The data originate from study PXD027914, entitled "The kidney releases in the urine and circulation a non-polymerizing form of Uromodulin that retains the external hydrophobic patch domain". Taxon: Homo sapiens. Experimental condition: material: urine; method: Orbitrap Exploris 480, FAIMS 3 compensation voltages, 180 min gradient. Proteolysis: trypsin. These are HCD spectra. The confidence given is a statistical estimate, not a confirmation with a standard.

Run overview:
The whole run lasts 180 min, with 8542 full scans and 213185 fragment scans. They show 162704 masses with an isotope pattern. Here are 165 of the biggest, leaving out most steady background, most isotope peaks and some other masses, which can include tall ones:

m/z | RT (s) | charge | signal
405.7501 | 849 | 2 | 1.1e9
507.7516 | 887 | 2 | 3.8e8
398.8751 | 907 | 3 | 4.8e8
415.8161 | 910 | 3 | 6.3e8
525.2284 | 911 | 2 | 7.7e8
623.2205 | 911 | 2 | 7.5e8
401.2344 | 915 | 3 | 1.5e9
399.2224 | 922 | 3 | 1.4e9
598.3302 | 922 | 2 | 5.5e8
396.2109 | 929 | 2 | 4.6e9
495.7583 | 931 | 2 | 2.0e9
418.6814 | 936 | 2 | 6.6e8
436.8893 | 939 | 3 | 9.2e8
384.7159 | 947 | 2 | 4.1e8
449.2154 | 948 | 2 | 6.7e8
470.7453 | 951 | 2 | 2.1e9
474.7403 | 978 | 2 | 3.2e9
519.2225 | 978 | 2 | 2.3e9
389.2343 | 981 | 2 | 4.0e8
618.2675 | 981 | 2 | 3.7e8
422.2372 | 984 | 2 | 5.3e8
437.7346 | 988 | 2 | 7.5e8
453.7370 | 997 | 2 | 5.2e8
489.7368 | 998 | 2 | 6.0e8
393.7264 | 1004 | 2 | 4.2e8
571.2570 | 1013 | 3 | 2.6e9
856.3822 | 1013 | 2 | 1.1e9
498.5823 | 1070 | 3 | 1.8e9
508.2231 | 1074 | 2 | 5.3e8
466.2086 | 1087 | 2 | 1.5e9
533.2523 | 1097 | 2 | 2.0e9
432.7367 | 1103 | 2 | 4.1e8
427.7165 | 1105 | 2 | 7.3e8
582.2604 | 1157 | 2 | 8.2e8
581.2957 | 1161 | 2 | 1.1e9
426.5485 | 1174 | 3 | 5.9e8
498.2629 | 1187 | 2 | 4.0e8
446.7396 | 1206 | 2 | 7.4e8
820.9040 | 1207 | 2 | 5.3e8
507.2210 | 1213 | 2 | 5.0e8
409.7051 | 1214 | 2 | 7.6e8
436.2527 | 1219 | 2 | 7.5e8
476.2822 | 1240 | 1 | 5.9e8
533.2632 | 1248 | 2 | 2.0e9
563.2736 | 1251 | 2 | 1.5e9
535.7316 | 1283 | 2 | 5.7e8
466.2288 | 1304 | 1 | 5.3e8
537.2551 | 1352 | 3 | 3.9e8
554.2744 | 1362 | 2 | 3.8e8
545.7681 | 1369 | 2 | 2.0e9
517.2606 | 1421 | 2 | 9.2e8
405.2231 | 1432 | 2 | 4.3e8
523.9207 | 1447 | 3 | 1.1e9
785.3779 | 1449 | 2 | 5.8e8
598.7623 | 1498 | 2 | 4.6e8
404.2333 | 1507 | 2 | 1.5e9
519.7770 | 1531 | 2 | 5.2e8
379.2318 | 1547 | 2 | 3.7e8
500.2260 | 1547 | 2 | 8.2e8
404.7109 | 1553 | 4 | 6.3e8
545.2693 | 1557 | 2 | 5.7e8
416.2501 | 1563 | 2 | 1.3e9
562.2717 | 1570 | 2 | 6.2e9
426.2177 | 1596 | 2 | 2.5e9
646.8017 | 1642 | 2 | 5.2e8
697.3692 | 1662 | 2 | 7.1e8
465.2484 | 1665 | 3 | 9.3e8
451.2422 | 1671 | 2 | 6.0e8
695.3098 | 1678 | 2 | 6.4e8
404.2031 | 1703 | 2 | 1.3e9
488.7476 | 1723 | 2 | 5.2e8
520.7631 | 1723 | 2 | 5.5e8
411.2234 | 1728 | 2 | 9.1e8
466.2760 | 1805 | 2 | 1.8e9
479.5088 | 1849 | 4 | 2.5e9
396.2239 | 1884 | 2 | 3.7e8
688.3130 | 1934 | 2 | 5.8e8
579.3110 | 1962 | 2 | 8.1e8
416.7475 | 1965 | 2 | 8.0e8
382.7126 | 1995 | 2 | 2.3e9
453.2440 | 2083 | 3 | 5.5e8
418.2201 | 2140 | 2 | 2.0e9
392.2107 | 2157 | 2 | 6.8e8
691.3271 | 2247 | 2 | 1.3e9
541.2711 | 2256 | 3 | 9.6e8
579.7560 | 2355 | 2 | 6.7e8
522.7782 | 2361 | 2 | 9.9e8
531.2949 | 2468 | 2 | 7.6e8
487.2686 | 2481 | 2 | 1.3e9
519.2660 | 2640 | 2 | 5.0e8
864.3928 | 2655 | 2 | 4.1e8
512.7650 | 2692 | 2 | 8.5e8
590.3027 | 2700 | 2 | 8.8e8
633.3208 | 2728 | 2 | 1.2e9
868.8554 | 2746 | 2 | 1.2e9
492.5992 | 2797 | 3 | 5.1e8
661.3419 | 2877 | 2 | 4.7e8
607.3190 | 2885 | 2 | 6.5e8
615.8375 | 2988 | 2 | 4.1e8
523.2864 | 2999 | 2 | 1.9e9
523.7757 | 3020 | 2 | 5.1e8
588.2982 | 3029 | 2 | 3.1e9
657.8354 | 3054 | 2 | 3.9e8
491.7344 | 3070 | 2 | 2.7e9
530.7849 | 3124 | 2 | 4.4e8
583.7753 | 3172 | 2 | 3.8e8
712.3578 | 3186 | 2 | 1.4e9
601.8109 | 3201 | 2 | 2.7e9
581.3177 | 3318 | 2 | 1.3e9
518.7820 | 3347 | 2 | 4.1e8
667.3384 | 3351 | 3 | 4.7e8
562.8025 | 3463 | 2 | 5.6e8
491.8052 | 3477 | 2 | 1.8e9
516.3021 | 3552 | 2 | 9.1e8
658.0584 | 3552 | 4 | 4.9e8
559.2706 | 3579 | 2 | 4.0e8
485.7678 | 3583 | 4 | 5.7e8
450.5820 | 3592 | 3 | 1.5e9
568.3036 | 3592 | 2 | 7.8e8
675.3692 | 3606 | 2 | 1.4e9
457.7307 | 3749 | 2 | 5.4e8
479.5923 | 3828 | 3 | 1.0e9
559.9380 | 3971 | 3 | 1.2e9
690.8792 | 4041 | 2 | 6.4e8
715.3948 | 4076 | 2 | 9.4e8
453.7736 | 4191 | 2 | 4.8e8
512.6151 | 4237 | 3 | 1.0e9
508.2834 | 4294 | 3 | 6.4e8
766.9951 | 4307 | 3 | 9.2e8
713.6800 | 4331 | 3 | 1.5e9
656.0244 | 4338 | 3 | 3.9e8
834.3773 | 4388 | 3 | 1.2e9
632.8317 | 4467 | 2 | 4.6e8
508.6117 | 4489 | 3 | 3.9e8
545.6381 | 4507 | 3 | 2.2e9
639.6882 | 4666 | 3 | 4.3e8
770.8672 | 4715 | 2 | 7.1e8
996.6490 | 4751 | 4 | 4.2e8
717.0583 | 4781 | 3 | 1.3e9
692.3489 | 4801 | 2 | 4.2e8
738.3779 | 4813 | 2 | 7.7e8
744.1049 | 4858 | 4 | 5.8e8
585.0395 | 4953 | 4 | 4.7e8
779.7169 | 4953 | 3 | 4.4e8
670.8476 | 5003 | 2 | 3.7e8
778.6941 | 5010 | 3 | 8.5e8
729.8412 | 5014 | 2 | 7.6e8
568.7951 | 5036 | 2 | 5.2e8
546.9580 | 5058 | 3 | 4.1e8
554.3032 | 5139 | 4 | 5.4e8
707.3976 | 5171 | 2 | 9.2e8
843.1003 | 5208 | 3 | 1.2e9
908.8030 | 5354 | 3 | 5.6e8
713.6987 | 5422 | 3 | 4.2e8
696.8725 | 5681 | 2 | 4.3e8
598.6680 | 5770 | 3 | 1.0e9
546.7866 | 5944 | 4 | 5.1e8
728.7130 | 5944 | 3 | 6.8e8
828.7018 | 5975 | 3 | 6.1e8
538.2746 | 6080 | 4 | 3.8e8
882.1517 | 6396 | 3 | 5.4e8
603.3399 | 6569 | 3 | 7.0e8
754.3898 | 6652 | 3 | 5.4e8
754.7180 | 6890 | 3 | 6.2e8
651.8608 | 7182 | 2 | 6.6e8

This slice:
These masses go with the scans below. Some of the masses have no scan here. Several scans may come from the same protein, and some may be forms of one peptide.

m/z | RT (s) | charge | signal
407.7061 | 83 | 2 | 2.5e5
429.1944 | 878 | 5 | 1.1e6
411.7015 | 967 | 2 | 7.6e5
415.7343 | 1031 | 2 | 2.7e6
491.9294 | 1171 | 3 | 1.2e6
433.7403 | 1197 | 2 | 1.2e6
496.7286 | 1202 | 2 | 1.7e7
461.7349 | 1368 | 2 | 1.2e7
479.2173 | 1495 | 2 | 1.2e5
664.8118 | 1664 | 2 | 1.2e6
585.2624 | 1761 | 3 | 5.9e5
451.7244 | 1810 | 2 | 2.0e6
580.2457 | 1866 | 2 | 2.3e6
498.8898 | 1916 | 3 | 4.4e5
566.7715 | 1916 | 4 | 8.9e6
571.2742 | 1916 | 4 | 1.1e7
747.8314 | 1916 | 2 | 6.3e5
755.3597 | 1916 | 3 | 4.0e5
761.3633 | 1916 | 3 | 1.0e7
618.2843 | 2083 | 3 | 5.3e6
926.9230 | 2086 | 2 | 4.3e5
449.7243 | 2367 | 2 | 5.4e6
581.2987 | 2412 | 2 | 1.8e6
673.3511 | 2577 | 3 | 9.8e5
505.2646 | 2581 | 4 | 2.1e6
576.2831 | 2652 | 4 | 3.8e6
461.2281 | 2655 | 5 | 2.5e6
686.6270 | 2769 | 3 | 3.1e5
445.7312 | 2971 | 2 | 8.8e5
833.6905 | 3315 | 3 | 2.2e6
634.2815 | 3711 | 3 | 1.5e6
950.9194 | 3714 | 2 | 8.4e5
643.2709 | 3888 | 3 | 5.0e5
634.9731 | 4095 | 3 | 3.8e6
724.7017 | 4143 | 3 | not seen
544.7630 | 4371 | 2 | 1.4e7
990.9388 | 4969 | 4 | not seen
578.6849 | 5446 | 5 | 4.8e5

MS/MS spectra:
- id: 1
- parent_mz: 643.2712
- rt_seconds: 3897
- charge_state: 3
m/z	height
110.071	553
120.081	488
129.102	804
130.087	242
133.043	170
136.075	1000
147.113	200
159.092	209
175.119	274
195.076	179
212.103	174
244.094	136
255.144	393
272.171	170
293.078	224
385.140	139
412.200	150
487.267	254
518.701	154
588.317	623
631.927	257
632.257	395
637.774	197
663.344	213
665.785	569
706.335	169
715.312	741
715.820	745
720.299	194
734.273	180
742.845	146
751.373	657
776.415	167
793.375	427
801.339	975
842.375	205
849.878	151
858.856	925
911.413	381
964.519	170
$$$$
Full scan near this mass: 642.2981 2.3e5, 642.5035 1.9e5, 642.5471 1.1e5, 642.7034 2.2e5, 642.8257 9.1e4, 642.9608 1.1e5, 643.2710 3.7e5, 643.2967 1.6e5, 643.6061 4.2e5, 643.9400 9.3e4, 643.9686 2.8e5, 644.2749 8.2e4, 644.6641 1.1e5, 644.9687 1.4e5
Peak assignments: nothing assigned
Hits: unassigned

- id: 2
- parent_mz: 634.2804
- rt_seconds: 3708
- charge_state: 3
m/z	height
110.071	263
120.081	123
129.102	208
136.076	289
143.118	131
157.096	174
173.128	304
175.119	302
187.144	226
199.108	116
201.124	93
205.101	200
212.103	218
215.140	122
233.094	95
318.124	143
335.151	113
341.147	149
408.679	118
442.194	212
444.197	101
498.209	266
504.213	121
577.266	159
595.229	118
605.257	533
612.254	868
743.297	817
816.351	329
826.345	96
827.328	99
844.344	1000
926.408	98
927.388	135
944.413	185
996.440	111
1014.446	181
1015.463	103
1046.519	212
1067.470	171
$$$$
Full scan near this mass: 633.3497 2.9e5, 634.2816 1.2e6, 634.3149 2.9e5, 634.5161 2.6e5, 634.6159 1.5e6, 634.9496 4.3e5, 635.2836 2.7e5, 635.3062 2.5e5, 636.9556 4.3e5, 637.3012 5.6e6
Peak assignments: 844.344: y6, 612.254: y4, 743.297: y5, 605.257: b5, 816.351: b7, 175.119: y1, 136.076: Y immonium, 498.209: y3, 187.144: int LT-CO, 212.103: int PN, 442.194: b4, 205.101: int TM-CO, 944.413: b9, 1014.446: y8, 1067.470: y9-H2O, 577.266: a5, 341.147: int PEN, 318.124: y2-NH3, 927.388: b9-NH3, 215.140: int LT, 504.213: int PENY, 595.229: y4-NH3, 199.108: b2, 335.151: y2, 996.440: y8-H2O, 827.328: y6-NH3, 926.408: b9-H2O, 826.345: y6-H2O, 233.094: int TM
Hits:
1. TPENYPNAGLTMNYC[+57.0215]R (prob. 98%)

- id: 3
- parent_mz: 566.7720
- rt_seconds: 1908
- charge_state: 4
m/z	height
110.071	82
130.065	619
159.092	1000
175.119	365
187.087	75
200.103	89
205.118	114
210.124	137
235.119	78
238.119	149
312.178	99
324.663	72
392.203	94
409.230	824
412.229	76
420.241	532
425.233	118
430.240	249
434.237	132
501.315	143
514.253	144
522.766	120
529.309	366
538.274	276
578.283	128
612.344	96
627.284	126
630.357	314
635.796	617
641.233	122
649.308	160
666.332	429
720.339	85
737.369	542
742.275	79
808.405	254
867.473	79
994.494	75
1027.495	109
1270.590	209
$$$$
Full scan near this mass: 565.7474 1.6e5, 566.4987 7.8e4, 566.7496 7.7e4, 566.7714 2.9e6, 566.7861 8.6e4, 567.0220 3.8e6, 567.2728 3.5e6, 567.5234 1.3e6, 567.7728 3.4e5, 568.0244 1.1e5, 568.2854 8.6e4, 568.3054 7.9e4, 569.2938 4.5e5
Peak assignments: 159.092: W immonium, 409.230: y3, 635.796: b12++, 737.369: y6, 666.332: y5, 529.309: b5, 175.119: y1, 630.357: b6, 538.274: y4, 808.405: y7, 430.240: b4, 1270.590: b12, 649.308: y5-NH3, 238.119: int GT[-18.0106]P, 514.253: b10++, 501.315: a5, 434.237: b9++, 578.283: b11++, 627.284: b12-NH3++, 425.233: b9-H2O++, 205.118: y3++, 1027.495: b10, 312.178: y2, 612.344: b6-H2O, 392.203: y3-NH3, 200.103: int AQ, 720.339: y6-NH3, 110.071: H immonium, 867.473: b9, 235.119: int PH, 412.229: b4-H2O, 994.494: y8, 324.663: y5-H2O++
Hits:
1. RATTVTGT[-18.0106]PC[+57.0215]QDWAAQEPHR (prob. 80%)
2. RATTVT[-18.0106]GTPC[+57.0215]QDWAAQEPHR (prob. 5%)

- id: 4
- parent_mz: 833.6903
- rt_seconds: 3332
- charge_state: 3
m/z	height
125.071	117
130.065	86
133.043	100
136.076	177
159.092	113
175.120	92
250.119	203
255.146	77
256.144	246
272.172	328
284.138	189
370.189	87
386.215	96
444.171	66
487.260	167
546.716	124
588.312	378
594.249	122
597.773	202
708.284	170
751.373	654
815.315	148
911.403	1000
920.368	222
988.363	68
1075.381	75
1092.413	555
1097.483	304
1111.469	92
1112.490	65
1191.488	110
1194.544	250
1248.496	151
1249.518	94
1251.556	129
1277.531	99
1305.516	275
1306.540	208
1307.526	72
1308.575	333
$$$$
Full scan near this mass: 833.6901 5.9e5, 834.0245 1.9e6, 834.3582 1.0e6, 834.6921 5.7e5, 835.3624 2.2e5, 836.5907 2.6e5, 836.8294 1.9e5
Peak assignments: 911.403: y7, 751.373: y6, 1092.413: b9, 588.312: y5, 1308.575: y11, 272.172: y2, 1097.483: y8, 1305.516: b12, 1194.544: y9, 256.144: int PW-CO, 920.368: b7, 250.119: a2, 597.773: y9++, 284.138: int PW, 136.076: Y immonium, 708.284: b5, 487.260: y4, 1248.496: b11, 1251.556: y10, 546.716: b9++, 594.249: b4, 159.092: W immonium, 1191.488: b10, 133.043: C(cam) immonium, 1277.531: a12, 386.215: y3, 1111.469: y19++, 175.120: y1, 255.146: y2-NH3, 1075.381: b9-NH3, 444.171: int PWC[+57.0215]
Hits:
1. NYC[+57.0215]RNPDGDVGGPWC[+57.0215]YTTNPR (prob. 99%)

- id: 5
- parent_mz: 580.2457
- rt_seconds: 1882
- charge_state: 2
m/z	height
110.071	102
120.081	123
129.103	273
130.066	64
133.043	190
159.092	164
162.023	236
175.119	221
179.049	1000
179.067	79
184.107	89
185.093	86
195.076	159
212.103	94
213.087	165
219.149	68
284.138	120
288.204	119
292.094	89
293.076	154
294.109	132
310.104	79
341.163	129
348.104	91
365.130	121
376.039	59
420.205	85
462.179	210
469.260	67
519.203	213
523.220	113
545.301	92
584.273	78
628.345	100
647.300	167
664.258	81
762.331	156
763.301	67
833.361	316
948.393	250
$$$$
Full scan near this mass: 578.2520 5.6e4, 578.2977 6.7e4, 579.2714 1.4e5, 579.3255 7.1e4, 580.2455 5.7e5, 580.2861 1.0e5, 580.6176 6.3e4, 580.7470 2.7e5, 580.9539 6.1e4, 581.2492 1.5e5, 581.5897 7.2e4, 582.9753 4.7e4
Peak assignments: 179.049: y1, 833.361: y7, 948.393: y8, 519.203: y4, 462.179: y3, 133.043: C(cam) immonium, 647.300: y5, 213.087: int PD, 159.092: W immonium, 195.076: b2-NH3, 762.331: y6, 341.163: int GPW, 365.130: y2, 284.138: int PW, 523.220: y9++, 212.103: b2, 184.107: a2, 185.093: int PD-CO, 310.104: b3-NH3, 469.260: int KGPW
Hits:
1. NPDADKGPWC[+57.0215] (prob. 99%)

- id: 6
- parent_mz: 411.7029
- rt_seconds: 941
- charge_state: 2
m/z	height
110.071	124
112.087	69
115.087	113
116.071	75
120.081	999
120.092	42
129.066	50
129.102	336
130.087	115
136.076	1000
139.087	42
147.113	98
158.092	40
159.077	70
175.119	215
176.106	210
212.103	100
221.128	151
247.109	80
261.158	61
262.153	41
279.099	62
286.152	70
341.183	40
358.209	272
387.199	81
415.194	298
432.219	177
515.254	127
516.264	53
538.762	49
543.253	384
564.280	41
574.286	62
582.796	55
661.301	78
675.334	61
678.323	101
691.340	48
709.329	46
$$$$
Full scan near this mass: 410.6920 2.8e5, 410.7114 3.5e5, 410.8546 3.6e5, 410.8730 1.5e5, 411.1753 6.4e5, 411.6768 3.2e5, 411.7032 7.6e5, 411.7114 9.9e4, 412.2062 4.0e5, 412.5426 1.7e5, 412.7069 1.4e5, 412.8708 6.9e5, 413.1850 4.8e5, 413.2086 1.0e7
Peak assignments: 120.081: F immonium, 129.102: y1-H2O, 358.209: y3, 221.128: a2, 130.087: y1-NH3, 147.113: y1, 574.286: y5, 675.334: y6, 261.158: y2, 341.183: y3-NH3
Hits:
1. FTTDPNK (prob. 90%)

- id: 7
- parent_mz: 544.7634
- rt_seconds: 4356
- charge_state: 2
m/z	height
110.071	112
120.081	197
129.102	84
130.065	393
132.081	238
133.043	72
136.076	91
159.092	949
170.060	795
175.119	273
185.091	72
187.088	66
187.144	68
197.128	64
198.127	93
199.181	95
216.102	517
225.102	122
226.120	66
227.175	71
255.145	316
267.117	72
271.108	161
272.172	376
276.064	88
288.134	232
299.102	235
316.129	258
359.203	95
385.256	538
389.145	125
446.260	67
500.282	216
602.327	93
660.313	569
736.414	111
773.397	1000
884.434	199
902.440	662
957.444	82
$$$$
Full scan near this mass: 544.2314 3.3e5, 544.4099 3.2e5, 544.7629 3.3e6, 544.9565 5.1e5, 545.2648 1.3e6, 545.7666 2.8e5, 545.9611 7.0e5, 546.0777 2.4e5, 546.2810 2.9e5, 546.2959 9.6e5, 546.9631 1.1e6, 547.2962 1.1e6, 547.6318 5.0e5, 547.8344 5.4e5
Peak assignments: 773.397: y6, 159.092: W immonium, 902.440: y7, 660.313: y5, 385.256: y3, 272.172: y2, 255.145: y2-NH3, 175.119: y1, 316.129: b2, 288.134: a2, 500.282: y4, 884.434: y7-H2O, 276.064: int C[+57.0215]D, 133.043: C(cam) immonium
Hits:
1. WELC[+57.0215]DIPR (prob. 99%)

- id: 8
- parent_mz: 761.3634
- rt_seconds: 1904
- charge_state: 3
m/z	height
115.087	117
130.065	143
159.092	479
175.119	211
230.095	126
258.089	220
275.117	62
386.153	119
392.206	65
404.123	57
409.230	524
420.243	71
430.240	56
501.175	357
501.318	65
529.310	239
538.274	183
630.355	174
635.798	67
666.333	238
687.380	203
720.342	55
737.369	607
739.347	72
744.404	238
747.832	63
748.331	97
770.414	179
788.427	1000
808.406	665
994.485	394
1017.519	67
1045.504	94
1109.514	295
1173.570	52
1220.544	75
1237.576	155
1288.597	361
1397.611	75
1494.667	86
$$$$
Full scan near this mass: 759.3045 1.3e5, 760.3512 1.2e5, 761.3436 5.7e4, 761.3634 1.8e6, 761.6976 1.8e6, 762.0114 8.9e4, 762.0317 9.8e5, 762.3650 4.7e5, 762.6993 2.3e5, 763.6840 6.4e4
Peak assignments: 788.427: b8, 808.406: y7, 737.369: y6, 409.230: y3, 159.092: W immonium, 994.485: y8, 1288.597: b12, 501.175: int PC[+57.0215]QD, 1109.514: y9, 529.310: b5, 666.333: y5, 258.089: int PC[+57.0215], 175.119: y1, 687.380: b7, 538.274: y4, 770.414: b8-H2O, 630.355: b6, 1237.576: y10, 230.095: int PC[+57.0215]-CO, 386.153: int PC[+57.0215]Q, 748.331: y12++ isotope, 1045.504: b10, 1494.667: y12, 1397.611: y11, 1220.544: y10-NH3, 635.798: b12-H2O++, 1017.519: a10, 392.206: y3-NH3, 501.318: a5, 747.832: y12++, 404.123: int C[+57.0215]QD, 430.240: b4, 720.342: y6-NH3, 1173.570: b11
Hits:
1. RATTVTGTPC[+57.0215]QDWAAQEPHR (prob. 99%)

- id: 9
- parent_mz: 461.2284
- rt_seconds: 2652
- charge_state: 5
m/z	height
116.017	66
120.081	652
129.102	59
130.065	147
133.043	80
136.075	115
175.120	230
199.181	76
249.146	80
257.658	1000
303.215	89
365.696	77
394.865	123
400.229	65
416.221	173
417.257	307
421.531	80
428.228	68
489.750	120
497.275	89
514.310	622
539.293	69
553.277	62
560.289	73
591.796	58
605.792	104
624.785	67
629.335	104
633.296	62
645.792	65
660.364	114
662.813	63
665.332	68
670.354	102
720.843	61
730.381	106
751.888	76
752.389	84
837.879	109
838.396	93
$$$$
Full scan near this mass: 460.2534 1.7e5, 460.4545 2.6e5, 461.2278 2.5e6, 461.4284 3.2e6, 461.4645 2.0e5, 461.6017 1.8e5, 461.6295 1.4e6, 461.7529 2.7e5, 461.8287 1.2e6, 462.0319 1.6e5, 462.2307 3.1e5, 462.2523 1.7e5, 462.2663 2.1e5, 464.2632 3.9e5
Peak assignments: 257.658: y4++, 120.081: F immonium, 514.310: y4, 417.257: y3, 175.120: y1, 416.221: y7++, 730.381: y6, 629.335: y5, 303.215: y2, 497.275: y4-NH3, 249.146: y4-NH3++, 133.043: C(cam) immonium, 365.696: y6++, 400.229: y3-NH3, 662.813: b10++
Hits:
1. NPDRELRPWC[+57.0215]FTTDPNKR (prob. 99%)

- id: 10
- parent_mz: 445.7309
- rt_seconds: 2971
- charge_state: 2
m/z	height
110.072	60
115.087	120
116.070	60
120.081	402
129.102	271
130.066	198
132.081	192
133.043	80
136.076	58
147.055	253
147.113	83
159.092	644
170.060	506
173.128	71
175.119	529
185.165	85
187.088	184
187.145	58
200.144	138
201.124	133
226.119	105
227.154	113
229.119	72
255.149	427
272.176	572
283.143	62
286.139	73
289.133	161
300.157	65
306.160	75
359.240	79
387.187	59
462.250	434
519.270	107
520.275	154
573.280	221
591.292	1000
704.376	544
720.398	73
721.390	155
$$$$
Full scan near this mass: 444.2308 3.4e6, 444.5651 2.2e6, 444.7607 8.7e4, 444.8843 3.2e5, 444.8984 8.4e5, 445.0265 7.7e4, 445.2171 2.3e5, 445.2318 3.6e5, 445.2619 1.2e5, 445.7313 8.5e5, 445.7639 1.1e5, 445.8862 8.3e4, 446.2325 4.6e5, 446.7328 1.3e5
Peak assignments: 591.292: y5, 159.092: W immonium, 272.176: a2, 704.376: y6, 175.119: y1, 462.250: y4, 573.280: y5-H2O, 289.133: y2-NH3, 306.160: y2, 286.139: int EGV, 300.157: int IEG
Hits:
1. WIEGVMR (prob. 99%)

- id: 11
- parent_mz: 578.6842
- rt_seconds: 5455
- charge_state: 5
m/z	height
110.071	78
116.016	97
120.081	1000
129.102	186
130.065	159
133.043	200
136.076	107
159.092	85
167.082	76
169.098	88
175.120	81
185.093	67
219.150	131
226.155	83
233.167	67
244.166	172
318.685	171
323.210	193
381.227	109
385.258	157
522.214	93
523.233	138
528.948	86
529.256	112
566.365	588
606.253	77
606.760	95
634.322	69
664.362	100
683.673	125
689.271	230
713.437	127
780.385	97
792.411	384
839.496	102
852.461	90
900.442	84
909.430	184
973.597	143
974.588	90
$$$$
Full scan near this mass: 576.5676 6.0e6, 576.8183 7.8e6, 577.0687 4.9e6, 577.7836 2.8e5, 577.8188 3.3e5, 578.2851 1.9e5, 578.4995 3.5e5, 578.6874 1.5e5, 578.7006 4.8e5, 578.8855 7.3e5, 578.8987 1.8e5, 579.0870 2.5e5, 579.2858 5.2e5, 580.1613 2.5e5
Peak assignments: 120.081: F immonium, 792.411: y12++, 133.043: C(cam) immonium, 385.258: y3, 381.227: b3-H2O, 664.362: b5-H2O, 159.092: W immonium, 900.442: y14++, 175.120: y1, 634.322: y15+++
Hits:
1. ELRPWC[+57.0215]FTTDPNKRWELC[+57.0215]DIPR (prob. 60%)

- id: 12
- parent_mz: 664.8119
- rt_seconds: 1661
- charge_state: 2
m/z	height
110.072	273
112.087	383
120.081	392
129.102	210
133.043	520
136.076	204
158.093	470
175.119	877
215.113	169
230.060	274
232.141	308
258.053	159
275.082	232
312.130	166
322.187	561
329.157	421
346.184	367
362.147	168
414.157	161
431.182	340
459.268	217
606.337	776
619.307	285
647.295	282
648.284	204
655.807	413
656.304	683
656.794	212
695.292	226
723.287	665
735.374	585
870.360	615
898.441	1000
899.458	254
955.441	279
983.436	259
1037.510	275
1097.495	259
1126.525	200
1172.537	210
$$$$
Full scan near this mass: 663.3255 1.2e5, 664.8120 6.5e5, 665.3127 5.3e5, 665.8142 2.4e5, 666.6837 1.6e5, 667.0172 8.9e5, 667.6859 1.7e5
Peak assignments: 898.441: y7, 175.119: y1, 606.337: y5, 656.304: parent-NH3++, 723.287: b5, 870.360: b6, 735.374: y6, 133.043: a1, 158.093: y1-NH3, 329.157: y3-NH3, 655.807: parent-H2O++, 120.081: F immonium, 112.087: R-NH3 immonium, 346.184: y3, 431.182: b3, 232.141: y2, 955.441: a7, 1037.510: y8-NH3, 983.436: b7, 1097.495: b8, 275.082: b2, 695.292: a5, 459.268: y4, 136.076: Y immonium, 215.113: y2-NH3, 362.147: b5++, 414.157: b3-NH3, 258.053: b2-NH3
Hits:
1. C[+57.0215]NRYEFLNGR (prob. 99%)

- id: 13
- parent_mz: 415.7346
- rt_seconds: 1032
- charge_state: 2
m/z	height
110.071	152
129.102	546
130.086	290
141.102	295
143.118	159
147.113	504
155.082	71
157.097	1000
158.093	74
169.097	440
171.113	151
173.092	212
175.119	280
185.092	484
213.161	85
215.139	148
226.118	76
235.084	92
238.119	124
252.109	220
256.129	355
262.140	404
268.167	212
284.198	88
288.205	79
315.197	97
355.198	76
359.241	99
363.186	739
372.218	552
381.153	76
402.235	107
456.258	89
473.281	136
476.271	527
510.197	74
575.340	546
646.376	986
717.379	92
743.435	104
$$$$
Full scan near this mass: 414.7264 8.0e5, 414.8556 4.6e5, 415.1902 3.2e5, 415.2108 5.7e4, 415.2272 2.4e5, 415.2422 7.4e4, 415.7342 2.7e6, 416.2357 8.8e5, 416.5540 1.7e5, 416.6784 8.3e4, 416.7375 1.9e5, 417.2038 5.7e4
Peak assignments: 157.097: a2, 646.376: y6, 363.186: y3, 372.218: y7++, 129.102: y1-H2O, 575.340: y5, 476.271: y4, 147.113: y1, 185.092: b2, 169.097: int PA, 262.140: y2, 256.129: b3, 141.102: int PA-CO, 130.086: y1-NH3, 268.167: int PAV, 143.118: int AV-CO, 171.113: int AV, 215.139: int IT, 238.119: b3-H2O, 743.435: y7, 284.198: int AVI, 213.161: int VI, 355.198: b4
Hits:
1. SPAVITDK (prob. 99%)

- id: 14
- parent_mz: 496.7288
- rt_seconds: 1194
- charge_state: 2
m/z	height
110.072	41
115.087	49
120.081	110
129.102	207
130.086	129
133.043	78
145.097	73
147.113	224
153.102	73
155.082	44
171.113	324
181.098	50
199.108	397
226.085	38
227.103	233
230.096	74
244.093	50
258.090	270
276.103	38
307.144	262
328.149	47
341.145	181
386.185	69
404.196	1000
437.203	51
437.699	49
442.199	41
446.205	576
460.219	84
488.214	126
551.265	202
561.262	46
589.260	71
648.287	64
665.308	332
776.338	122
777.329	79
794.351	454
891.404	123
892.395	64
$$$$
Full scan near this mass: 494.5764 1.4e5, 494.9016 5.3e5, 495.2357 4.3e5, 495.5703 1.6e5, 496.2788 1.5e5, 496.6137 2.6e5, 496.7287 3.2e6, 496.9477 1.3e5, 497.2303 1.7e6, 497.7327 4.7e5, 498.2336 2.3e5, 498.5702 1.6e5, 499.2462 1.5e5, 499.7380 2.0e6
Peak assignments: 404.196: y3, 446.205: y7++, 794.351: y6, 199.108: b2, 665.308: y5, 171.113: a2, 258.090: int PC[+57.0215], 307.144: y2, 227.103: int PE, 147.113: y1, 129.102: y1-H2O, 551.265: y4, 341.145: int PEN, 130.086: y1-NH3, 488.214: parent-NH3++, 891.404: y7, 776.338: y6-H2O, 120.081: F immonium, 777.329: y6-NH3, 133.043: C(cam) immonium, 230.096: int PC[+57.0215]-CO, 589.260: b5, 386.185: y3-H2O, 648.287: y5-NH3, 437.203: y7-H2O++, 244.093: int EN, 181.098: b2-H2O, 328.149: b3, 226.085: int EN-H2O
Hits:
1. TPENFPC[+57.0215]K (prob. 99%)

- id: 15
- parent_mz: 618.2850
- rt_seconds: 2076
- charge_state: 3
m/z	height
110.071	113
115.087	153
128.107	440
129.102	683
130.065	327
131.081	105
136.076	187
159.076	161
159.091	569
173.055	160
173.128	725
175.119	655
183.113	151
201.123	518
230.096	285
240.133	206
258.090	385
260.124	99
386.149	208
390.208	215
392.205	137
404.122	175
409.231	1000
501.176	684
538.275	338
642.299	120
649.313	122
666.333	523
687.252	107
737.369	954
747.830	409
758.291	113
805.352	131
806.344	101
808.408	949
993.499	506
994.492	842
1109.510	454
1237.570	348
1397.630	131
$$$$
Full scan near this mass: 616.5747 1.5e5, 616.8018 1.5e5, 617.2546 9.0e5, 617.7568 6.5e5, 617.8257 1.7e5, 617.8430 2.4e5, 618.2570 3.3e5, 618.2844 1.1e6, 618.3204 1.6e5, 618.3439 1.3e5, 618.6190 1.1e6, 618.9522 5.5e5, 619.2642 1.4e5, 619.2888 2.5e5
Compared with scan 8, the neutral mass is about 429.24 Da lighter. Recurring here: scan 8's y4, y5, y6, y7, y8, y9, y10 and y12++. Shifted by that mass: that scan's b6 to 201.123 (b2 here).
Peak assignments: 409.231: y3, 737.369: y6, 808.408: y7, 994.492: y8, 173.128: a2, 501.176: int PC[+57.0215]QD, 175.119: y1, 159.091: W immonium, 666.333: y5, 201.123: b2, 1109.510: y9, 747.830: y12++, 258.090: int PC[+57.0215], 1237.570: y10, 538.275: y4, 230.096: int PC[+57.0215]-CO, 386.149: int PC[+57.0215]Q, 240.133: b3-H2O, 404.122: int C[+57.0215]QD, 159.076: int TG, 183.113: b2-H2O, 392.205: y3-NH3, 758.291: int PC[+57.0215]QDWA, 110.071: H immonium, 687.252: int PC[+57.0215]QDW, 131.081: int TG-CO, 260.124: int TGT
Hits:
1. VTGTPC[+57.0215]QDWAAQEPHR (prob. 99%)

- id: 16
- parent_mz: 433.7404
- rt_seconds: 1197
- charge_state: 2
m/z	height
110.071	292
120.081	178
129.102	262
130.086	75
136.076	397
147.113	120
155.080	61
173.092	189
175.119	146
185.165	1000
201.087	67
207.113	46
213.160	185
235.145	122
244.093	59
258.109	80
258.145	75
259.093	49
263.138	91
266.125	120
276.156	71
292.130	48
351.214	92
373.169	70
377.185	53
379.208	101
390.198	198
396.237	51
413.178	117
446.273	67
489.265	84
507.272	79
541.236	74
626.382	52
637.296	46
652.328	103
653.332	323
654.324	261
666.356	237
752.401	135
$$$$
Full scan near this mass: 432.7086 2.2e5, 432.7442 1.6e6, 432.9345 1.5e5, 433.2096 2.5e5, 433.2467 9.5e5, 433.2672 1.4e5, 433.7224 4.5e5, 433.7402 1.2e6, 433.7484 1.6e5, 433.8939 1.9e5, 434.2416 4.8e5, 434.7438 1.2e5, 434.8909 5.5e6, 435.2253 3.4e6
Peak assignments: 185.165: a2, 110.071: H immonium, 654.324: y6, 213.160: b2, 266.125: int GAH, 413.178: y3, 379.208: int LGAH, 351.214: b7-H2O++, 258.109: y2-H2O, 541.236: y5, 259.093: y2-NH3, 637.296: y6-NH3
Hits:
1. VILGAHQE (prob. 60%)

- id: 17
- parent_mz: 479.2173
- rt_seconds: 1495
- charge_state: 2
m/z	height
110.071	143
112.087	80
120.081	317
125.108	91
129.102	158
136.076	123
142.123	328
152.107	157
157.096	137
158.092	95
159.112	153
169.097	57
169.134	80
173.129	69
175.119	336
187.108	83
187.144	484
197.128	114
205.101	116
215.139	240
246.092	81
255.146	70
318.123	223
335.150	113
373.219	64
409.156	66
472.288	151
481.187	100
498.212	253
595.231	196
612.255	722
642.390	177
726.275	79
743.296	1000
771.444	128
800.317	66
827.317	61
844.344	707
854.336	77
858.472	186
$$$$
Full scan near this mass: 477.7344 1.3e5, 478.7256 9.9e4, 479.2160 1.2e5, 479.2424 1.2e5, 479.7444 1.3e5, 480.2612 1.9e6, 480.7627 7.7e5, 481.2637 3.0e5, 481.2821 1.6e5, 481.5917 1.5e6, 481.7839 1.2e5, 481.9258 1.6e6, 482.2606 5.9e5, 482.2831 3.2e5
Compared with scan 2, this peptide measures about 943.40 Da lighter. The peaks in common include that scan's y1, y2, y3, y4, y5 and y6.
Peak assignments: 743.296: y5, 612.255: y4, 844.344: y6, 187.144: a2, 175.119: y1, 498.212: y3, 215.139: b2, 318.123: y2-NH3, 595.231: y4-NH3, 136.076: Y immonium, 197.128: b2-H2O, 335.150: y2, 481.187: y3-NH3, 158.092: y1-NH3, 246.092: int MN, 112.087: R-NH3 immonium, 726.275: y5-NH3, 409.156: int MNY, 827.317: y6-NH3
Hits:
1. LTMNYC[+57.0215]R (prob. 99%)

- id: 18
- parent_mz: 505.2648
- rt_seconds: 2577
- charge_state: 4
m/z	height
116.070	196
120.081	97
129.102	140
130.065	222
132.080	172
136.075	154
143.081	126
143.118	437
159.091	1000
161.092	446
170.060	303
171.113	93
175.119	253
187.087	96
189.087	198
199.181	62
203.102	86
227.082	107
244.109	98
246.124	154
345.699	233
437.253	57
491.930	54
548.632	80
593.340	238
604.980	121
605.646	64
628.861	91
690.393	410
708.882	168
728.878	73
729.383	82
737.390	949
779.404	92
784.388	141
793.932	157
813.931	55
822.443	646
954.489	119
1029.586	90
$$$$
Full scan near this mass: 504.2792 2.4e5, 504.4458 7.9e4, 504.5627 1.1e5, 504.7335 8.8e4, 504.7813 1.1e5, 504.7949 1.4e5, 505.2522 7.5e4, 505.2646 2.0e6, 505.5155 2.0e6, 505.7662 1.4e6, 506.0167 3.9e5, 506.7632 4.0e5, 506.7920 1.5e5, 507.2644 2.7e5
Peak assignments: 159.091: W immonium, 737.390: y13++, 822.443: y15++, 161.092: a2, 143.118: int GL-CO, 690.393: y6, 175.119: y1, 593.340: y5, 345.699: y6++, 189.087: b2, 708.882: y12++, 793.932: y14++, 136.075: Y immonium, 244.109: int WG, 171.113: int GL, 628.861: y11++, 1029.586: y9, 729.383: y13-NH3++ isotope, 548.632: y15+++, 728.878: y13-NH3++, 437.253: y3, 813.931: y15-NH3++, 491.930: y13+++
Hits:
1. TSWGLGC[+57.0215]ARPNKPGVYVR (prob. 99%)

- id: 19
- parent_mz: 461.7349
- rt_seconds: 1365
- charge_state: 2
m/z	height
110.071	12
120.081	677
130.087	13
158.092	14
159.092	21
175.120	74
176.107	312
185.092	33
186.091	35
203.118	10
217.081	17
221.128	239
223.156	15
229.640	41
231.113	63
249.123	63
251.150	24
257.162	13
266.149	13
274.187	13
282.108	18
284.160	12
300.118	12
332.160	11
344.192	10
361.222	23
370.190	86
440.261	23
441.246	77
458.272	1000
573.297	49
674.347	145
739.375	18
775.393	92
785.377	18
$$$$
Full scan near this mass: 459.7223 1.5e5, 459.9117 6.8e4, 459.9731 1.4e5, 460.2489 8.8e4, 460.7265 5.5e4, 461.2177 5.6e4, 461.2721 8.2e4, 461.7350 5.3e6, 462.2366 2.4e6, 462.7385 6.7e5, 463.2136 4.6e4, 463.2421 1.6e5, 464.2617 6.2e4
Peak assignments: 458.272: y4, 120.081: F immonium, 221.128: a2, 674.347: y6, 775.393: y7, 441.246: y4-NH3, 175.120: y1, 231.113: b2-H2O, 249.123: b2, 573.297: y5, 229.640: y4++, 185.092: int PS, 440.261: y4-H2O, 361.222: y3, 282.108: int DPS-H2O, 217.081: int TD, 158.092: y1-NH3, 274.187: y2, 266.149: int PSV-H2O, 257.162: y2-NH3, 284.160: int PSV, 300.118: int DPS, 332.160: b3-H2O, 344.192: y3-NH3
Hits:
1. FTTDPSVR (prob. 99%)

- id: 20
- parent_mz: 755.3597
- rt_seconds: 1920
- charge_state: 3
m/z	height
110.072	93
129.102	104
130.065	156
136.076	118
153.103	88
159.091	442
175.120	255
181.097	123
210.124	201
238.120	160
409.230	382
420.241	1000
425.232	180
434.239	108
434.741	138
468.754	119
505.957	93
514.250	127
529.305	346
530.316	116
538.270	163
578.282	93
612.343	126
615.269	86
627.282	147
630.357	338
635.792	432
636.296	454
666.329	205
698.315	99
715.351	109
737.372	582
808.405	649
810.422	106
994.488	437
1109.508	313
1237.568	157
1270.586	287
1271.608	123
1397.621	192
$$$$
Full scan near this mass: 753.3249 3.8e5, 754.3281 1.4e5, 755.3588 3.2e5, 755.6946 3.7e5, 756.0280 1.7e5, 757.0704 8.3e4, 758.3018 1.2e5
Compared with scan 8, this peptide measures about 18.01 Da lighter. The peaks in common include that scan's y4, y5, y6, y7, y8, y9, y10 and y11. Shifted by that mass: that scan's b12 to 1270.586.
Peak assignments: 808.405: y7, 737.372: y6, 636.296: b12++ isotope, 159.091: W immonium, 994.488: y8, 635.792: b12++, 409.230: y3, 529.305: b5, 630.357: b6, 1109.508: y9, 1270.586: b12, 175.120: y1, 666.329: y5, 1397.621: y11, 425.232: b9-H2O++, 538.270: y4, 238.120: int GT[-18.0106]P, 1237.568: y10, 627.282: b12-NH3++, 514.250: b10++, 612.343: b6-H2O, 181.097: int T[-18.0106]P, 434.239: b9++, 578.282: b11++, 110.072: H immonium, 153.103: int T[-18.0106]P-CO
Hits:
1. RATTVTGT[-18.0106]PC[+57.0215]QDWAAQEPHR (prob. 75%)
2. RATTVT[-18.0106]GTPC[+57.0215]QDWAAQEPHR (prob. 10%)

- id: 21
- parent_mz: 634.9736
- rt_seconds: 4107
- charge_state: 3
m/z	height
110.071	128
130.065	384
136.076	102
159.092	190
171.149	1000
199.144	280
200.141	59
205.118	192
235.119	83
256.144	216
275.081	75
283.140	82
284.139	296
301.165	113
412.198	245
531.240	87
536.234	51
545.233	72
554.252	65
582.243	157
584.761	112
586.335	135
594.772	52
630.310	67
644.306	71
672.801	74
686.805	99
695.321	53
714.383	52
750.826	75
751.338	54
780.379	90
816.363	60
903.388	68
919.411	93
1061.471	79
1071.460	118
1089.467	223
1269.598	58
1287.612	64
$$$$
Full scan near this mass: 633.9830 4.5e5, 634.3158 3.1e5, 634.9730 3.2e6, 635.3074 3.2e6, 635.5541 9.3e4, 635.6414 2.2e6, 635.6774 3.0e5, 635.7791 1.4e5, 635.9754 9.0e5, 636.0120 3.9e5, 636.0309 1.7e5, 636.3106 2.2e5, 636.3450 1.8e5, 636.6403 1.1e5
Peak assignments: 171.149: a2, 199.144: b2, 412.198: int PWQ, 205.118: y2, 159.092: W immonium, 110.071: H immonium, 780.379: b8, 275.081: int GGC[+57.0215], 644.306: b12++, 1287.612: b12, 1269.598: b12-H2O
Hits:
1. VVGGC[+57.0215]VAHPHSWPWQVS (prob. 70%)

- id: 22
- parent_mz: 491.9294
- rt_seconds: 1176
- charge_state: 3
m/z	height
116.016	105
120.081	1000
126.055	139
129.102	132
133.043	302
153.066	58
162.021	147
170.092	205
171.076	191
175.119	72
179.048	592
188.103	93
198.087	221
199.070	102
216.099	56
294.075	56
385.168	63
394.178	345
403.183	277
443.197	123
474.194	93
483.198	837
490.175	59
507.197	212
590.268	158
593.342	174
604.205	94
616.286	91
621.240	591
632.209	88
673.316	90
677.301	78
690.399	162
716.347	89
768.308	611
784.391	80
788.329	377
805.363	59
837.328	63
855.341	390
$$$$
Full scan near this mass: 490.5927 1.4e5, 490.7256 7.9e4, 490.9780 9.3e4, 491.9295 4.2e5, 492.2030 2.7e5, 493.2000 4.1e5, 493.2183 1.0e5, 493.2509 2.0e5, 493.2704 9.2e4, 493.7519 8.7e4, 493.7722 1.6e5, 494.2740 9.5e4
Compared with scan 18, this peptide measures about 544.26 Da lighter. The peaks in common include that scan's y1, y5 and y6.
Peak assignments: 133.043: C(cam) immonium, 593.342: y5, 690.399: y6, 784.391: b7, 175.119: y1
Hits:
1. GC[+57.0215]ARPNKPGVYVR (prob. 65%)

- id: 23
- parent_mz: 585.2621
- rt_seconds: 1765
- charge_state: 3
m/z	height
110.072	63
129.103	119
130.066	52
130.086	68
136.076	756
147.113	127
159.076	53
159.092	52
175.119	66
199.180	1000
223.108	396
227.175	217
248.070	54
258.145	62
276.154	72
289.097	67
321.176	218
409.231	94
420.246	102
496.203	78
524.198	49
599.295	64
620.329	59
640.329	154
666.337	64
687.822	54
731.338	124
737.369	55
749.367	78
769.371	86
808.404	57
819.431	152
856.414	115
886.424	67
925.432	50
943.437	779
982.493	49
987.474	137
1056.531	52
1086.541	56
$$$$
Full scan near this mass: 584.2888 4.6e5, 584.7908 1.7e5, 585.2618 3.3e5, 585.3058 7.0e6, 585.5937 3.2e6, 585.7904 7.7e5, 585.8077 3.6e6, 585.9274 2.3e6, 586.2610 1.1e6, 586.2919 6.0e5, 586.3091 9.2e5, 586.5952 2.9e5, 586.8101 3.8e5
Against scan 15, the neutral mass is about 99.07 Da lighter. Shared peaks include scan 15's y1, y3, y5, y6 and y7.
Peak assignments: 409.231: y3, 175.119: y1, 666.337: y5, 110.072: H immonium, 808.404: y7, 737.369: y6, 159.076: b2, 159.092: W immonium
Hits:
1. TGTPC[+57.0215]QDWAAQEPHR (prob. 90%)

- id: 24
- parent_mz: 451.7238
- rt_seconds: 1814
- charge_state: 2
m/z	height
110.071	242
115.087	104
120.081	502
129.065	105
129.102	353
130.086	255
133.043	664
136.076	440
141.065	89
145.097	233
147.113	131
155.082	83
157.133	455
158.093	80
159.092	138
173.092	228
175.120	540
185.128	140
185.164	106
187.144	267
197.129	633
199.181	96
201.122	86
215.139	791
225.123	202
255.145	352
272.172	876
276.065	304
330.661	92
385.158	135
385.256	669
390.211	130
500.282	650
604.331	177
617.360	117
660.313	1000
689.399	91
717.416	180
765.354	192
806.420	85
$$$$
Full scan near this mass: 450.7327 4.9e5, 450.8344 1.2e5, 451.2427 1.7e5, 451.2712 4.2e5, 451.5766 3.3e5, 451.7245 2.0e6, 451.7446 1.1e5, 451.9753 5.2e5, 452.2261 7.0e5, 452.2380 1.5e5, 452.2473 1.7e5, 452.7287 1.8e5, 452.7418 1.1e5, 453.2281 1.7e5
Relative to scan 7, the neutral mass is about 186.08 Da lighter. Shared peaks include that scan's y1, y2, y3, y4 and y5.
Peak assignments: 660.313: y5, 272.172: y2, 215.139: a2, 385.256: y3, 133.043: C(cam) immonium, 500.282: y4, 175.120: y1, 255.145: y2-NH3, 276.065: int C[+57.0215]D, 225.123: b2-H2O, 385.158: b3-H2O, 330.661: y5++, 158.093: y1-NH3
Hits:
1. ELC[+57.0215]DIPR (prob. 99%)

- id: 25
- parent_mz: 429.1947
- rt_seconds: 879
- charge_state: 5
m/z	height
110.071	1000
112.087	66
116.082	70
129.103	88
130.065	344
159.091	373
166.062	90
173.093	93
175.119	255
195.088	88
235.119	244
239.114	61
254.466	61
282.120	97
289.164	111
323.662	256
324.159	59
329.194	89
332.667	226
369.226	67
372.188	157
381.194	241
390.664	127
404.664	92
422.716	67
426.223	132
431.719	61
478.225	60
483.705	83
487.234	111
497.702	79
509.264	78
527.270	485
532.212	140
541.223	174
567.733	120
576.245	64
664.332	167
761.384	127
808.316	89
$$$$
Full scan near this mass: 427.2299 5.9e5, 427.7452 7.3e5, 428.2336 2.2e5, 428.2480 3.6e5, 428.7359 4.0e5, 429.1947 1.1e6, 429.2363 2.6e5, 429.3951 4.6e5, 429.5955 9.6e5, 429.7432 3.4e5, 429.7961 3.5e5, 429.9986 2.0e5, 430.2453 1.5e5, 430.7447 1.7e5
Peak assignments: 110.071: H immonium, 527.270: y4, 159.091: W immonium, 323.662: y5-H2O++, 175.119: y1, 235.119: int PH, 381.194: y6++, 332.667: y5++, 541.223: b9++, 664.332: y5, 372.188: y6-H2O++, 532.212: b9-H2O++, 426.223: y3, 761.384: y6, 567.733: b10-H2O++, 487.234: y8-NH3++, 289.164: y2, 282.120: b3, 404.664: b7++, 808.316: b7, 195.088: int GH, 497.702: b8++, 509.264: y4-H2O, 422.716: y7-H2O++, 112.087: R-NH3 immonium, 254.466: y6+++, 239.114: int HT, 431.719: y7++, 324.159: y5-NH3++
Hits:
1. SGHTC[+57.0215]QHWSAQTPHTHNR (prob. 99%)

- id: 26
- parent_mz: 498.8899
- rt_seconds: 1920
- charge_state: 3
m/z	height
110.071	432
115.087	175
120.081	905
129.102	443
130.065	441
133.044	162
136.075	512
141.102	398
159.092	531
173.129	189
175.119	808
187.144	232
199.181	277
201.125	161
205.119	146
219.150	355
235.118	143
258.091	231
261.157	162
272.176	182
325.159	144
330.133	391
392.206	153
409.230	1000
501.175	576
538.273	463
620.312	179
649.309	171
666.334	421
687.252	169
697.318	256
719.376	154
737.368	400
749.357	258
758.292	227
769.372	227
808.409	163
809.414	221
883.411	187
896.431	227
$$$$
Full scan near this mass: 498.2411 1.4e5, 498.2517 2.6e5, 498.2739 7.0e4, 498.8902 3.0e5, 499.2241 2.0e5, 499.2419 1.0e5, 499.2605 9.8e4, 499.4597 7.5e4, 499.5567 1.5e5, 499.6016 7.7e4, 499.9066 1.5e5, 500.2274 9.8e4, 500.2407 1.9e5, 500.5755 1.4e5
Compared with scan 23, the neutral mass is about 259.12 Da lighter. The peaks in common include scan 23's y1, y3, y5, y6 and y7.
Peak assignments: 409.230: y3, 175.119: y1, 501.175: b4, 159.092: W immonium, 538.273: y4, 110.071: H immonium, 666.334: y5, 737.368: y6, 258.091: b2, 758.292: b6, 649.309: y5-NH3, 687.252: b5, 808.409: y7, 133.044: C(cam) immonium, 392.206: y3-NH3, 205.119: y3++, 325.159: y5-NH3++, 235.118: int PH
Hits:
1. PC[+57.0215]QDWAAQEPHR (prob. 99%)

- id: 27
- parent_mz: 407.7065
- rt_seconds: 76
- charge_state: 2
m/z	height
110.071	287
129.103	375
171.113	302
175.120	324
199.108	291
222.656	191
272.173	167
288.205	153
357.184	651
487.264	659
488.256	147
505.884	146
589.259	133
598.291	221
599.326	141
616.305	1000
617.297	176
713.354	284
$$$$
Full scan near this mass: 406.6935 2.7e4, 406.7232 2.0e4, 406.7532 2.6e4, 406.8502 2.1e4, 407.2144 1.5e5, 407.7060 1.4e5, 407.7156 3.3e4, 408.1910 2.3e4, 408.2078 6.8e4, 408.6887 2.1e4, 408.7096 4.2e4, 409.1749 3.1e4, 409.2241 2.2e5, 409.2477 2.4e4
Peak assignments: 616.305: y5, 487.264: y4, 357.184: y6++, 175.120: y1, 171.113: a2, 199.108: b2, 713.354: y6, 598.291: y5-H2O, 272.173: y2
Hits:
1. TPETNPR (prob. 99%)

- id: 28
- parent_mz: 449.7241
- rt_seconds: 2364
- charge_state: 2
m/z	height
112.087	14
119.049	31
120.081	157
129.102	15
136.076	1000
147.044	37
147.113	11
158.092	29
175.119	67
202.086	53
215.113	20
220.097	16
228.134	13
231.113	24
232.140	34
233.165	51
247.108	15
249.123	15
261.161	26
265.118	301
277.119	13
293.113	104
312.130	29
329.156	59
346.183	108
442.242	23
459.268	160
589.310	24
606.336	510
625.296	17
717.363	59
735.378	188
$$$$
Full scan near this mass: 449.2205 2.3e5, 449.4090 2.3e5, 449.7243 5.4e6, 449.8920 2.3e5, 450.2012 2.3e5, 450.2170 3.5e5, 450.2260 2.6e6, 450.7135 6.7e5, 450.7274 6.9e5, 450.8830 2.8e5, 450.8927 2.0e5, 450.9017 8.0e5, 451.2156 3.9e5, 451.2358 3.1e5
Against scan 12, the neutral mass is about 430.18 Da lighter. The peaks in common include that scan's y1, y2, y3, y4, y5 and y6. Shifted by that mass: that scan's b5 to 293.113 (b2 here).
Peak assignments: 136.076: Y immonium, 606.336: y5, 265.118: a2, 735.378: y6, 459.268: y4, 120.081: F immonium, 346.183: y3, 293.113: b2, 175.119: y1, 717.363: y6-H2O, 329.156: y3-NH3, 233.165: int FL-CO, 232.140: y2, 158.092: y1-NH3, 261.161: int FL, 589.310: y5-NH3, 442.242: y4-NH3, 215.113: y2-NH3, 249.123: int EF-CO, 112.087: R-NH3 immonium, 228.134: int LN, 277.119: int EF
Hits:
1. YEFLNGR (prob. 99%)

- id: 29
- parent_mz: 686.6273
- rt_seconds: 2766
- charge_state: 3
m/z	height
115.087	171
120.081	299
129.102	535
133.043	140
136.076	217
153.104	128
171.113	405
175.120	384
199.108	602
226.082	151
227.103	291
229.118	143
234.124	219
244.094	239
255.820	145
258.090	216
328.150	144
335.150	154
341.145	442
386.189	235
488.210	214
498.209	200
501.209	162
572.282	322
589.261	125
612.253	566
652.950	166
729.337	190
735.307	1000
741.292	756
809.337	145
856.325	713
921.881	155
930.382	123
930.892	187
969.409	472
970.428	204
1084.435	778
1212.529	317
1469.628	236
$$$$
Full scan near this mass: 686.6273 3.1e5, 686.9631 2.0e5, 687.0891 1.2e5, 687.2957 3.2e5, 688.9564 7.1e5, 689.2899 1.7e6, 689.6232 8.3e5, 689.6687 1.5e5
Against scan 14, the neutral mass is about 1065.42 Da heavier. The peaks in common include scan 14's b2, b3 and b5. Moved by the same mass: that scan's y1 to 1212.529 (y9 here), y3 to 1469.628 (y11 here).
Peak assignments: 735.307: y11++, 1084.435: y8, 741.292: y5, 856.325: y6, 199.108: b2, 612.253: y4, 969.409: y7, 341.145: int PEN, 171.113: a2, 175.120: y1, 1212.529: y9, 120.081: F immonium, 227.103: int PE, 244.094: int EN, 1469.628: y11, 136.076: Y immonium, 258.090: int PC[+57.0215], 488.210: int PENF, 498.209: y3, 930.892: y14++ isotope, 501.209: int PC[+57.0215]KN[+0.9840], 921.881: y14-NH3++, 335.150: y2, 226.082: int EN-H2O, 328.150: b3, 229.118: int N[+0.9840]L, 133.043: C(cam) immonium, 589.261: b5, 930.382: y14++
Hits:
1. TPENFPC[+57.0215]KN[+0.9840]LDENYC[+57.0215]R (prob. 99%)

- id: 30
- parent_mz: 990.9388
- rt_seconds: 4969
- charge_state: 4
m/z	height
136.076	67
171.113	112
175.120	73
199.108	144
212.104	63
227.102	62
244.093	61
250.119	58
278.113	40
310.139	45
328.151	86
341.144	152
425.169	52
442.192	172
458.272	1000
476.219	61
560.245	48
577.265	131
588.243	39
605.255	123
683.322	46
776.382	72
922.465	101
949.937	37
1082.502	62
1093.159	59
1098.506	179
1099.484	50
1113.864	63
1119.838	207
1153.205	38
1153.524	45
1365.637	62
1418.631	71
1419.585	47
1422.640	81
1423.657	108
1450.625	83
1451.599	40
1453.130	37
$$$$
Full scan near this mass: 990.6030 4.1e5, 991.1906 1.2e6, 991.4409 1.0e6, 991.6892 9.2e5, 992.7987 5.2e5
Against scan 2, the neutral mass is about 2059.91 Da heavier. The peaks in common include that scan's b2, b4, b5 and y1.
Peak assignments: 458.272: y4, 442.192: b4, 341.144: int PEN, 199.108: b2, 577.265: a5, 605.255: b5, 171.113: a2, 922.465: y8, 328.151: b3, 1422.640: y12, 175.120: y1, 136.076: Y immonium, 212.104: int PN, 1365.637: y11, 227.102: int PE, 1082.502: y9, 244.093: int EN, 476.219: int LTM[+15.9949]N, 250.119: int NY-CO, 425.169: b4-NH3, 683.322: y11++, 310.139: b3-H2O, 278.113: int NY
Hits:
1. TPENYPNAGLTM[+15.9949]NYC[+57.0215]RNPDADKGPWC[+57.0215]FTTDPSVR (prob. 90%)

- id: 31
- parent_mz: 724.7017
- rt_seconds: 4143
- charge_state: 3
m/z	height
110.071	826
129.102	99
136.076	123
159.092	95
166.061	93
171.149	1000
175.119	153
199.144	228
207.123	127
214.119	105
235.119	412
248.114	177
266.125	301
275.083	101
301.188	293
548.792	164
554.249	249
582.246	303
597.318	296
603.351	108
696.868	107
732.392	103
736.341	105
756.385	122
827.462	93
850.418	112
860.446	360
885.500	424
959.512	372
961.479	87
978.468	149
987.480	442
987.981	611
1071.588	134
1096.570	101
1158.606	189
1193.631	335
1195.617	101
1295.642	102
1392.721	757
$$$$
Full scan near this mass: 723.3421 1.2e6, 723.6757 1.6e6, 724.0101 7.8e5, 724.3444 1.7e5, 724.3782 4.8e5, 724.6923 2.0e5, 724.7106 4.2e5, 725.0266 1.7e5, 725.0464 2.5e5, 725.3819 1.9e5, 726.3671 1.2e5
Peak assignments: 171.149: a2, 110.071: H immonium, 1392.721: y11, 987.981: y17++ isotope, 987.480: y17++, 885.500: y7, 235.119: int HP, 199.144: b2, 1158.606: y9, 175.119: y1, 978.468: y17-H2O++, 1071.588: y8, 207.123: int HP-CO, 756.385: y12-H2O++, 696.868: y11++, 214.119: int VGG, 1295.642: y10, 275.083: int GGC[+57.0215], 159.092: W immonium
Hits:
1. VVGGC[+57.0215]VAHPHSWPWQVSLR (prob. 90%)

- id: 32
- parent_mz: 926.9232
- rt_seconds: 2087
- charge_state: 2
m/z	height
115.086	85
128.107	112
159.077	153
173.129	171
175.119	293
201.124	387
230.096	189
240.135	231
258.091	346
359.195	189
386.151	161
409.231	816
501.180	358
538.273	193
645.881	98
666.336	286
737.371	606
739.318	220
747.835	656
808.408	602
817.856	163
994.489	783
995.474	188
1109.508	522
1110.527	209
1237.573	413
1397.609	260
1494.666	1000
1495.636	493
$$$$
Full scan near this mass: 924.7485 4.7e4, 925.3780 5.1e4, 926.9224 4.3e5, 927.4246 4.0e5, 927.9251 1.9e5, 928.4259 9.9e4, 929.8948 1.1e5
Same neutral mass as scan 15, in a different charge state and at about the same time. Recurring here: scan 15's y4, y5, y6, y7, y8, y9, y10 and y12++.
Peak assignments: 1494.666: y12, 409.231: y3, 994.489: y8, 747.835: y12++, 737.371: y6, 808.408: y7, 1109.508: y9, 1237.573: y10, 201.124: b2, 501.180: int PC[+57.0215]QD, 258.091: int PC[+57.0215], 175.119: y1, 666.336: y5, 1397.609: y11, 240.135: b3-H2O, 739.318: y12-NH3++, 538.273: y4, 230.096: int PC[+57.0215]-CO, 359.195: b4, 173.129: a2, 817.856: y14-H2O++, 386.151: int PC[+57.0215]Q, 159.077: int TG
Hits:
1. VTGTPC[+57.0215]QDWAAQEPHR (prob. 99%)

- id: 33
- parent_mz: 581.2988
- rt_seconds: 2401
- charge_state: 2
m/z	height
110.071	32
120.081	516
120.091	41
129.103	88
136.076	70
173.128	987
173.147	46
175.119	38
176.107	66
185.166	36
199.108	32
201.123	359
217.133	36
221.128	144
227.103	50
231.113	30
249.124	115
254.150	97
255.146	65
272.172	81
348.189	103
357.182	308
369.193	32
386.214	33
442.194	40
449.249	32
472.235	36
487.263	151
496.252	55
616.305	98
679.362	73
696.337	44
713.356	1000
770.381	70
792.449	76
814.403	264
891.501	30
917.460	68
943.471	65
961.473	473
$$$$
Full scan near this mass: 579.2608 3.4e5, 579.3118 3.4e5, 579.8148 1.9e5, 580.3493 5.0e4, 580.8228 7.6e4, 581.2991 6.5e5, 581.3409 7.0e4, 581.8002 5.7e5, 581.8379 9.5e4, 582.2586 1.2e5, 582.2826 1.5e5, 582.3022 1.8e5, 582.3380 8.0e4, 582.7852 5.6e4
Relative to scan 27, the neutral mass is about 347.18 Da heavier. The peaks in common include scan 27's y1, y2, y4, y5, y6 and y6++.
Peak assignments: 713.356: y6, 173.128: a2, 120.081: F immonium, 961.473: y8, 201.123: b2, 357.182: y6++, 814.403: y7, 487.263: y4, 221.128: int FT-CO, 249.124: int FT, 348.189: b3, 616.305: y5, 272.172: y2, 943.471: y8-H2O, 255.146: y2-NH3, 227.103: int PE, 696.337: y6-NH3, 442.194: int PETN, 175.119: y1, 472.235: y8-H2O++, 386.214: y3, 199.108: int TP, 231.113: int FT-H2O
Hits:
1. SIFTPETNPR (prob. 99%)

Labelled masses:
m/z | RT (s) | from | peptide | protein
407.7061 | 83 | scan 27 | TPETNPR | PLG
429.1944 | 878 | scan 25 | SGHTC[+57.0215]QHWSAQTPHTHNR | PLG
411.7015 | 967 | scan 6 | FTTDPNK | PLG
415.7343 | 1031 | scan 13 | SPAVITDK | PLG
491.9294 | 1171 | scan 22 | GC[+57.0215]ARPNKPGVYVR (uncertain) | PLG, if the peptide is right
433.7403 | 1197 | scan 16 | VILGAHQE (uncertain) | PLG (or a close relative), if the peptide is right
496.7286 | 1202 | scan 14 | TPENFPC[+57.0215]K | PLG
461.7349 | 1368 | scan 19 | FTTDPSVR | PLG
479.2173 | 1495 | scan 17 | LTMNYC[+57.0215]R | PLG (or a close relative)
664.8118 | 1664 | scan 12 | C[+57.0215]NRYEFLNGR | PLG
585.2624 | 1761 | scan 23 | TGTPC[+57.0215]QDWAAQEPHR | PLG
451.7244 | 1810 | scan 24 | ELC[+57.0215]DIPR | PLG
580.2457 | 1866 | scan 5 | NPDADKGPWC[+57.0215] | PLG
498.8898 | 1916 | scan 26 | PC[+57.0215]QDWAAQEPHR | PLG
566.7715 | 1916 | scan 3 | RATTVTGT[-18.0106]PC[+57.0215]QDWAAQEPHR (site uncertain) | PLG
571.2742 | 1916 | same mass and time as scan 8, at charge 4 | RATTVTGTPC[+57.0215]QDWAAQEPHR | PLG
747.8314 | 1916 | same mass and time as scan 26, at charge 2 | PC[+57.0215]QDWAAQEPHR | PLG
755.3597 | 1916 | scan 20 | RATTVTGT[-18.0106]PC[+57.0215]QDWAAQEPHR (site uncertain) | PLG
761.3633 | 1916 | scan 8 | RATTVTGTPC[+57.0215]QDWAAQEPHR | PLG
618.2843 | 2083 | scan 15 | VTGTPC[+57.0215]QDWAAQEPHR | PLG
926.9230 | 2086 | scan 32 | VTGTPC[+57.0215]QDWAAQEPHR | PLG
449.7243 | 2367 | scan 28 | YEFLNGR | PLG
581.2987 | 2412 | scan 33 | SIFTPETNPR | PLG
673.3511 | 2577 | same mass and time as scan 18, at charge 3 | TSWGLGC[+57.0215]ARPNKPGVYVR | PLG
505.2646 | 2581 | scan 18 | TSWGLGC[+57.0215]ARPNKPGVYVR | PLG
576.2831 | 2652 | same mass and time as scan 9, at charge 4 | NPDRELRPWC[+57.0215]FTTDPNKR | PLG
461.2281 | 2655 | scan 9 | NPDRELRPWC[+57.0215]FTTDPNKR | PLG
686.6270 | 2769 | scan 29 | TPENFPC[+57.0215]KN[+0.9840]LDENYC[+57.0215]R | PLG
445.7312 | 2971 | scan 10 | WIEGVMR | PLG
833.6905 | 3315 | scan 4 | NYC[+57.0215]RNPDGDVGGPWC[+57.0215]YTTNPR | PLG
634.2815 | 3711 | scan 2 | TPENYPNAGLTMNYC[+57.0215]R | PLG
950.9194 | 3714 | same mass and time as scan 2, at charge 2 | TPENYPNAGLTMNYC[+57.0215]R | PLG
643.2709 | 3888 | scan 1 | unknown | -
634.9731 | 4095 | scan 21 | VVGGC[+57.0215]VAHPHSWPWQVS (uncertain) | PLG, if the peptide is right
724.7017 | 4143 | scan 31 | VVGGC[+57.0215]VAHPHSWPWQVSLR | PLG
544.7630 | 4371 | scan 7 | WELC[+57.0215]DIPR | PLG
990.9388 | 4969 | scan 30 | TPENYPNAGLTM[+15.9949]NYC[+57.0215]RNPDADKGPWC[+57.0215]FTTDPSVR | PLG
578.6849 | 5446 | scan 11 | ELRPWC[+57.0215]FTTDPNKRWELC[+57.0215]DIPR (uncertain) | PLG, if the peptide is right

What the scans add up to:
- Scans 2, 3, 4, 5, 6, 7, 8, 9, 10, 12, 13, 14, 15, 17, 18, 19, 20, 23, 24, 25, 26, 27, 28, 29, 30, 31, 32 and 33: 25 peptides of Plasminogen (PLG, P00747). These scans cover residues 236-261, 292-325, 412-445, 493-512, 514-523, 529-549, 581-599, 673-680, 729-738, 778-795 and 802-808 of its 810 residues. 1 of the peptides could also come from a close relative. Scans 11, 16, 21 and 22 may belong here too.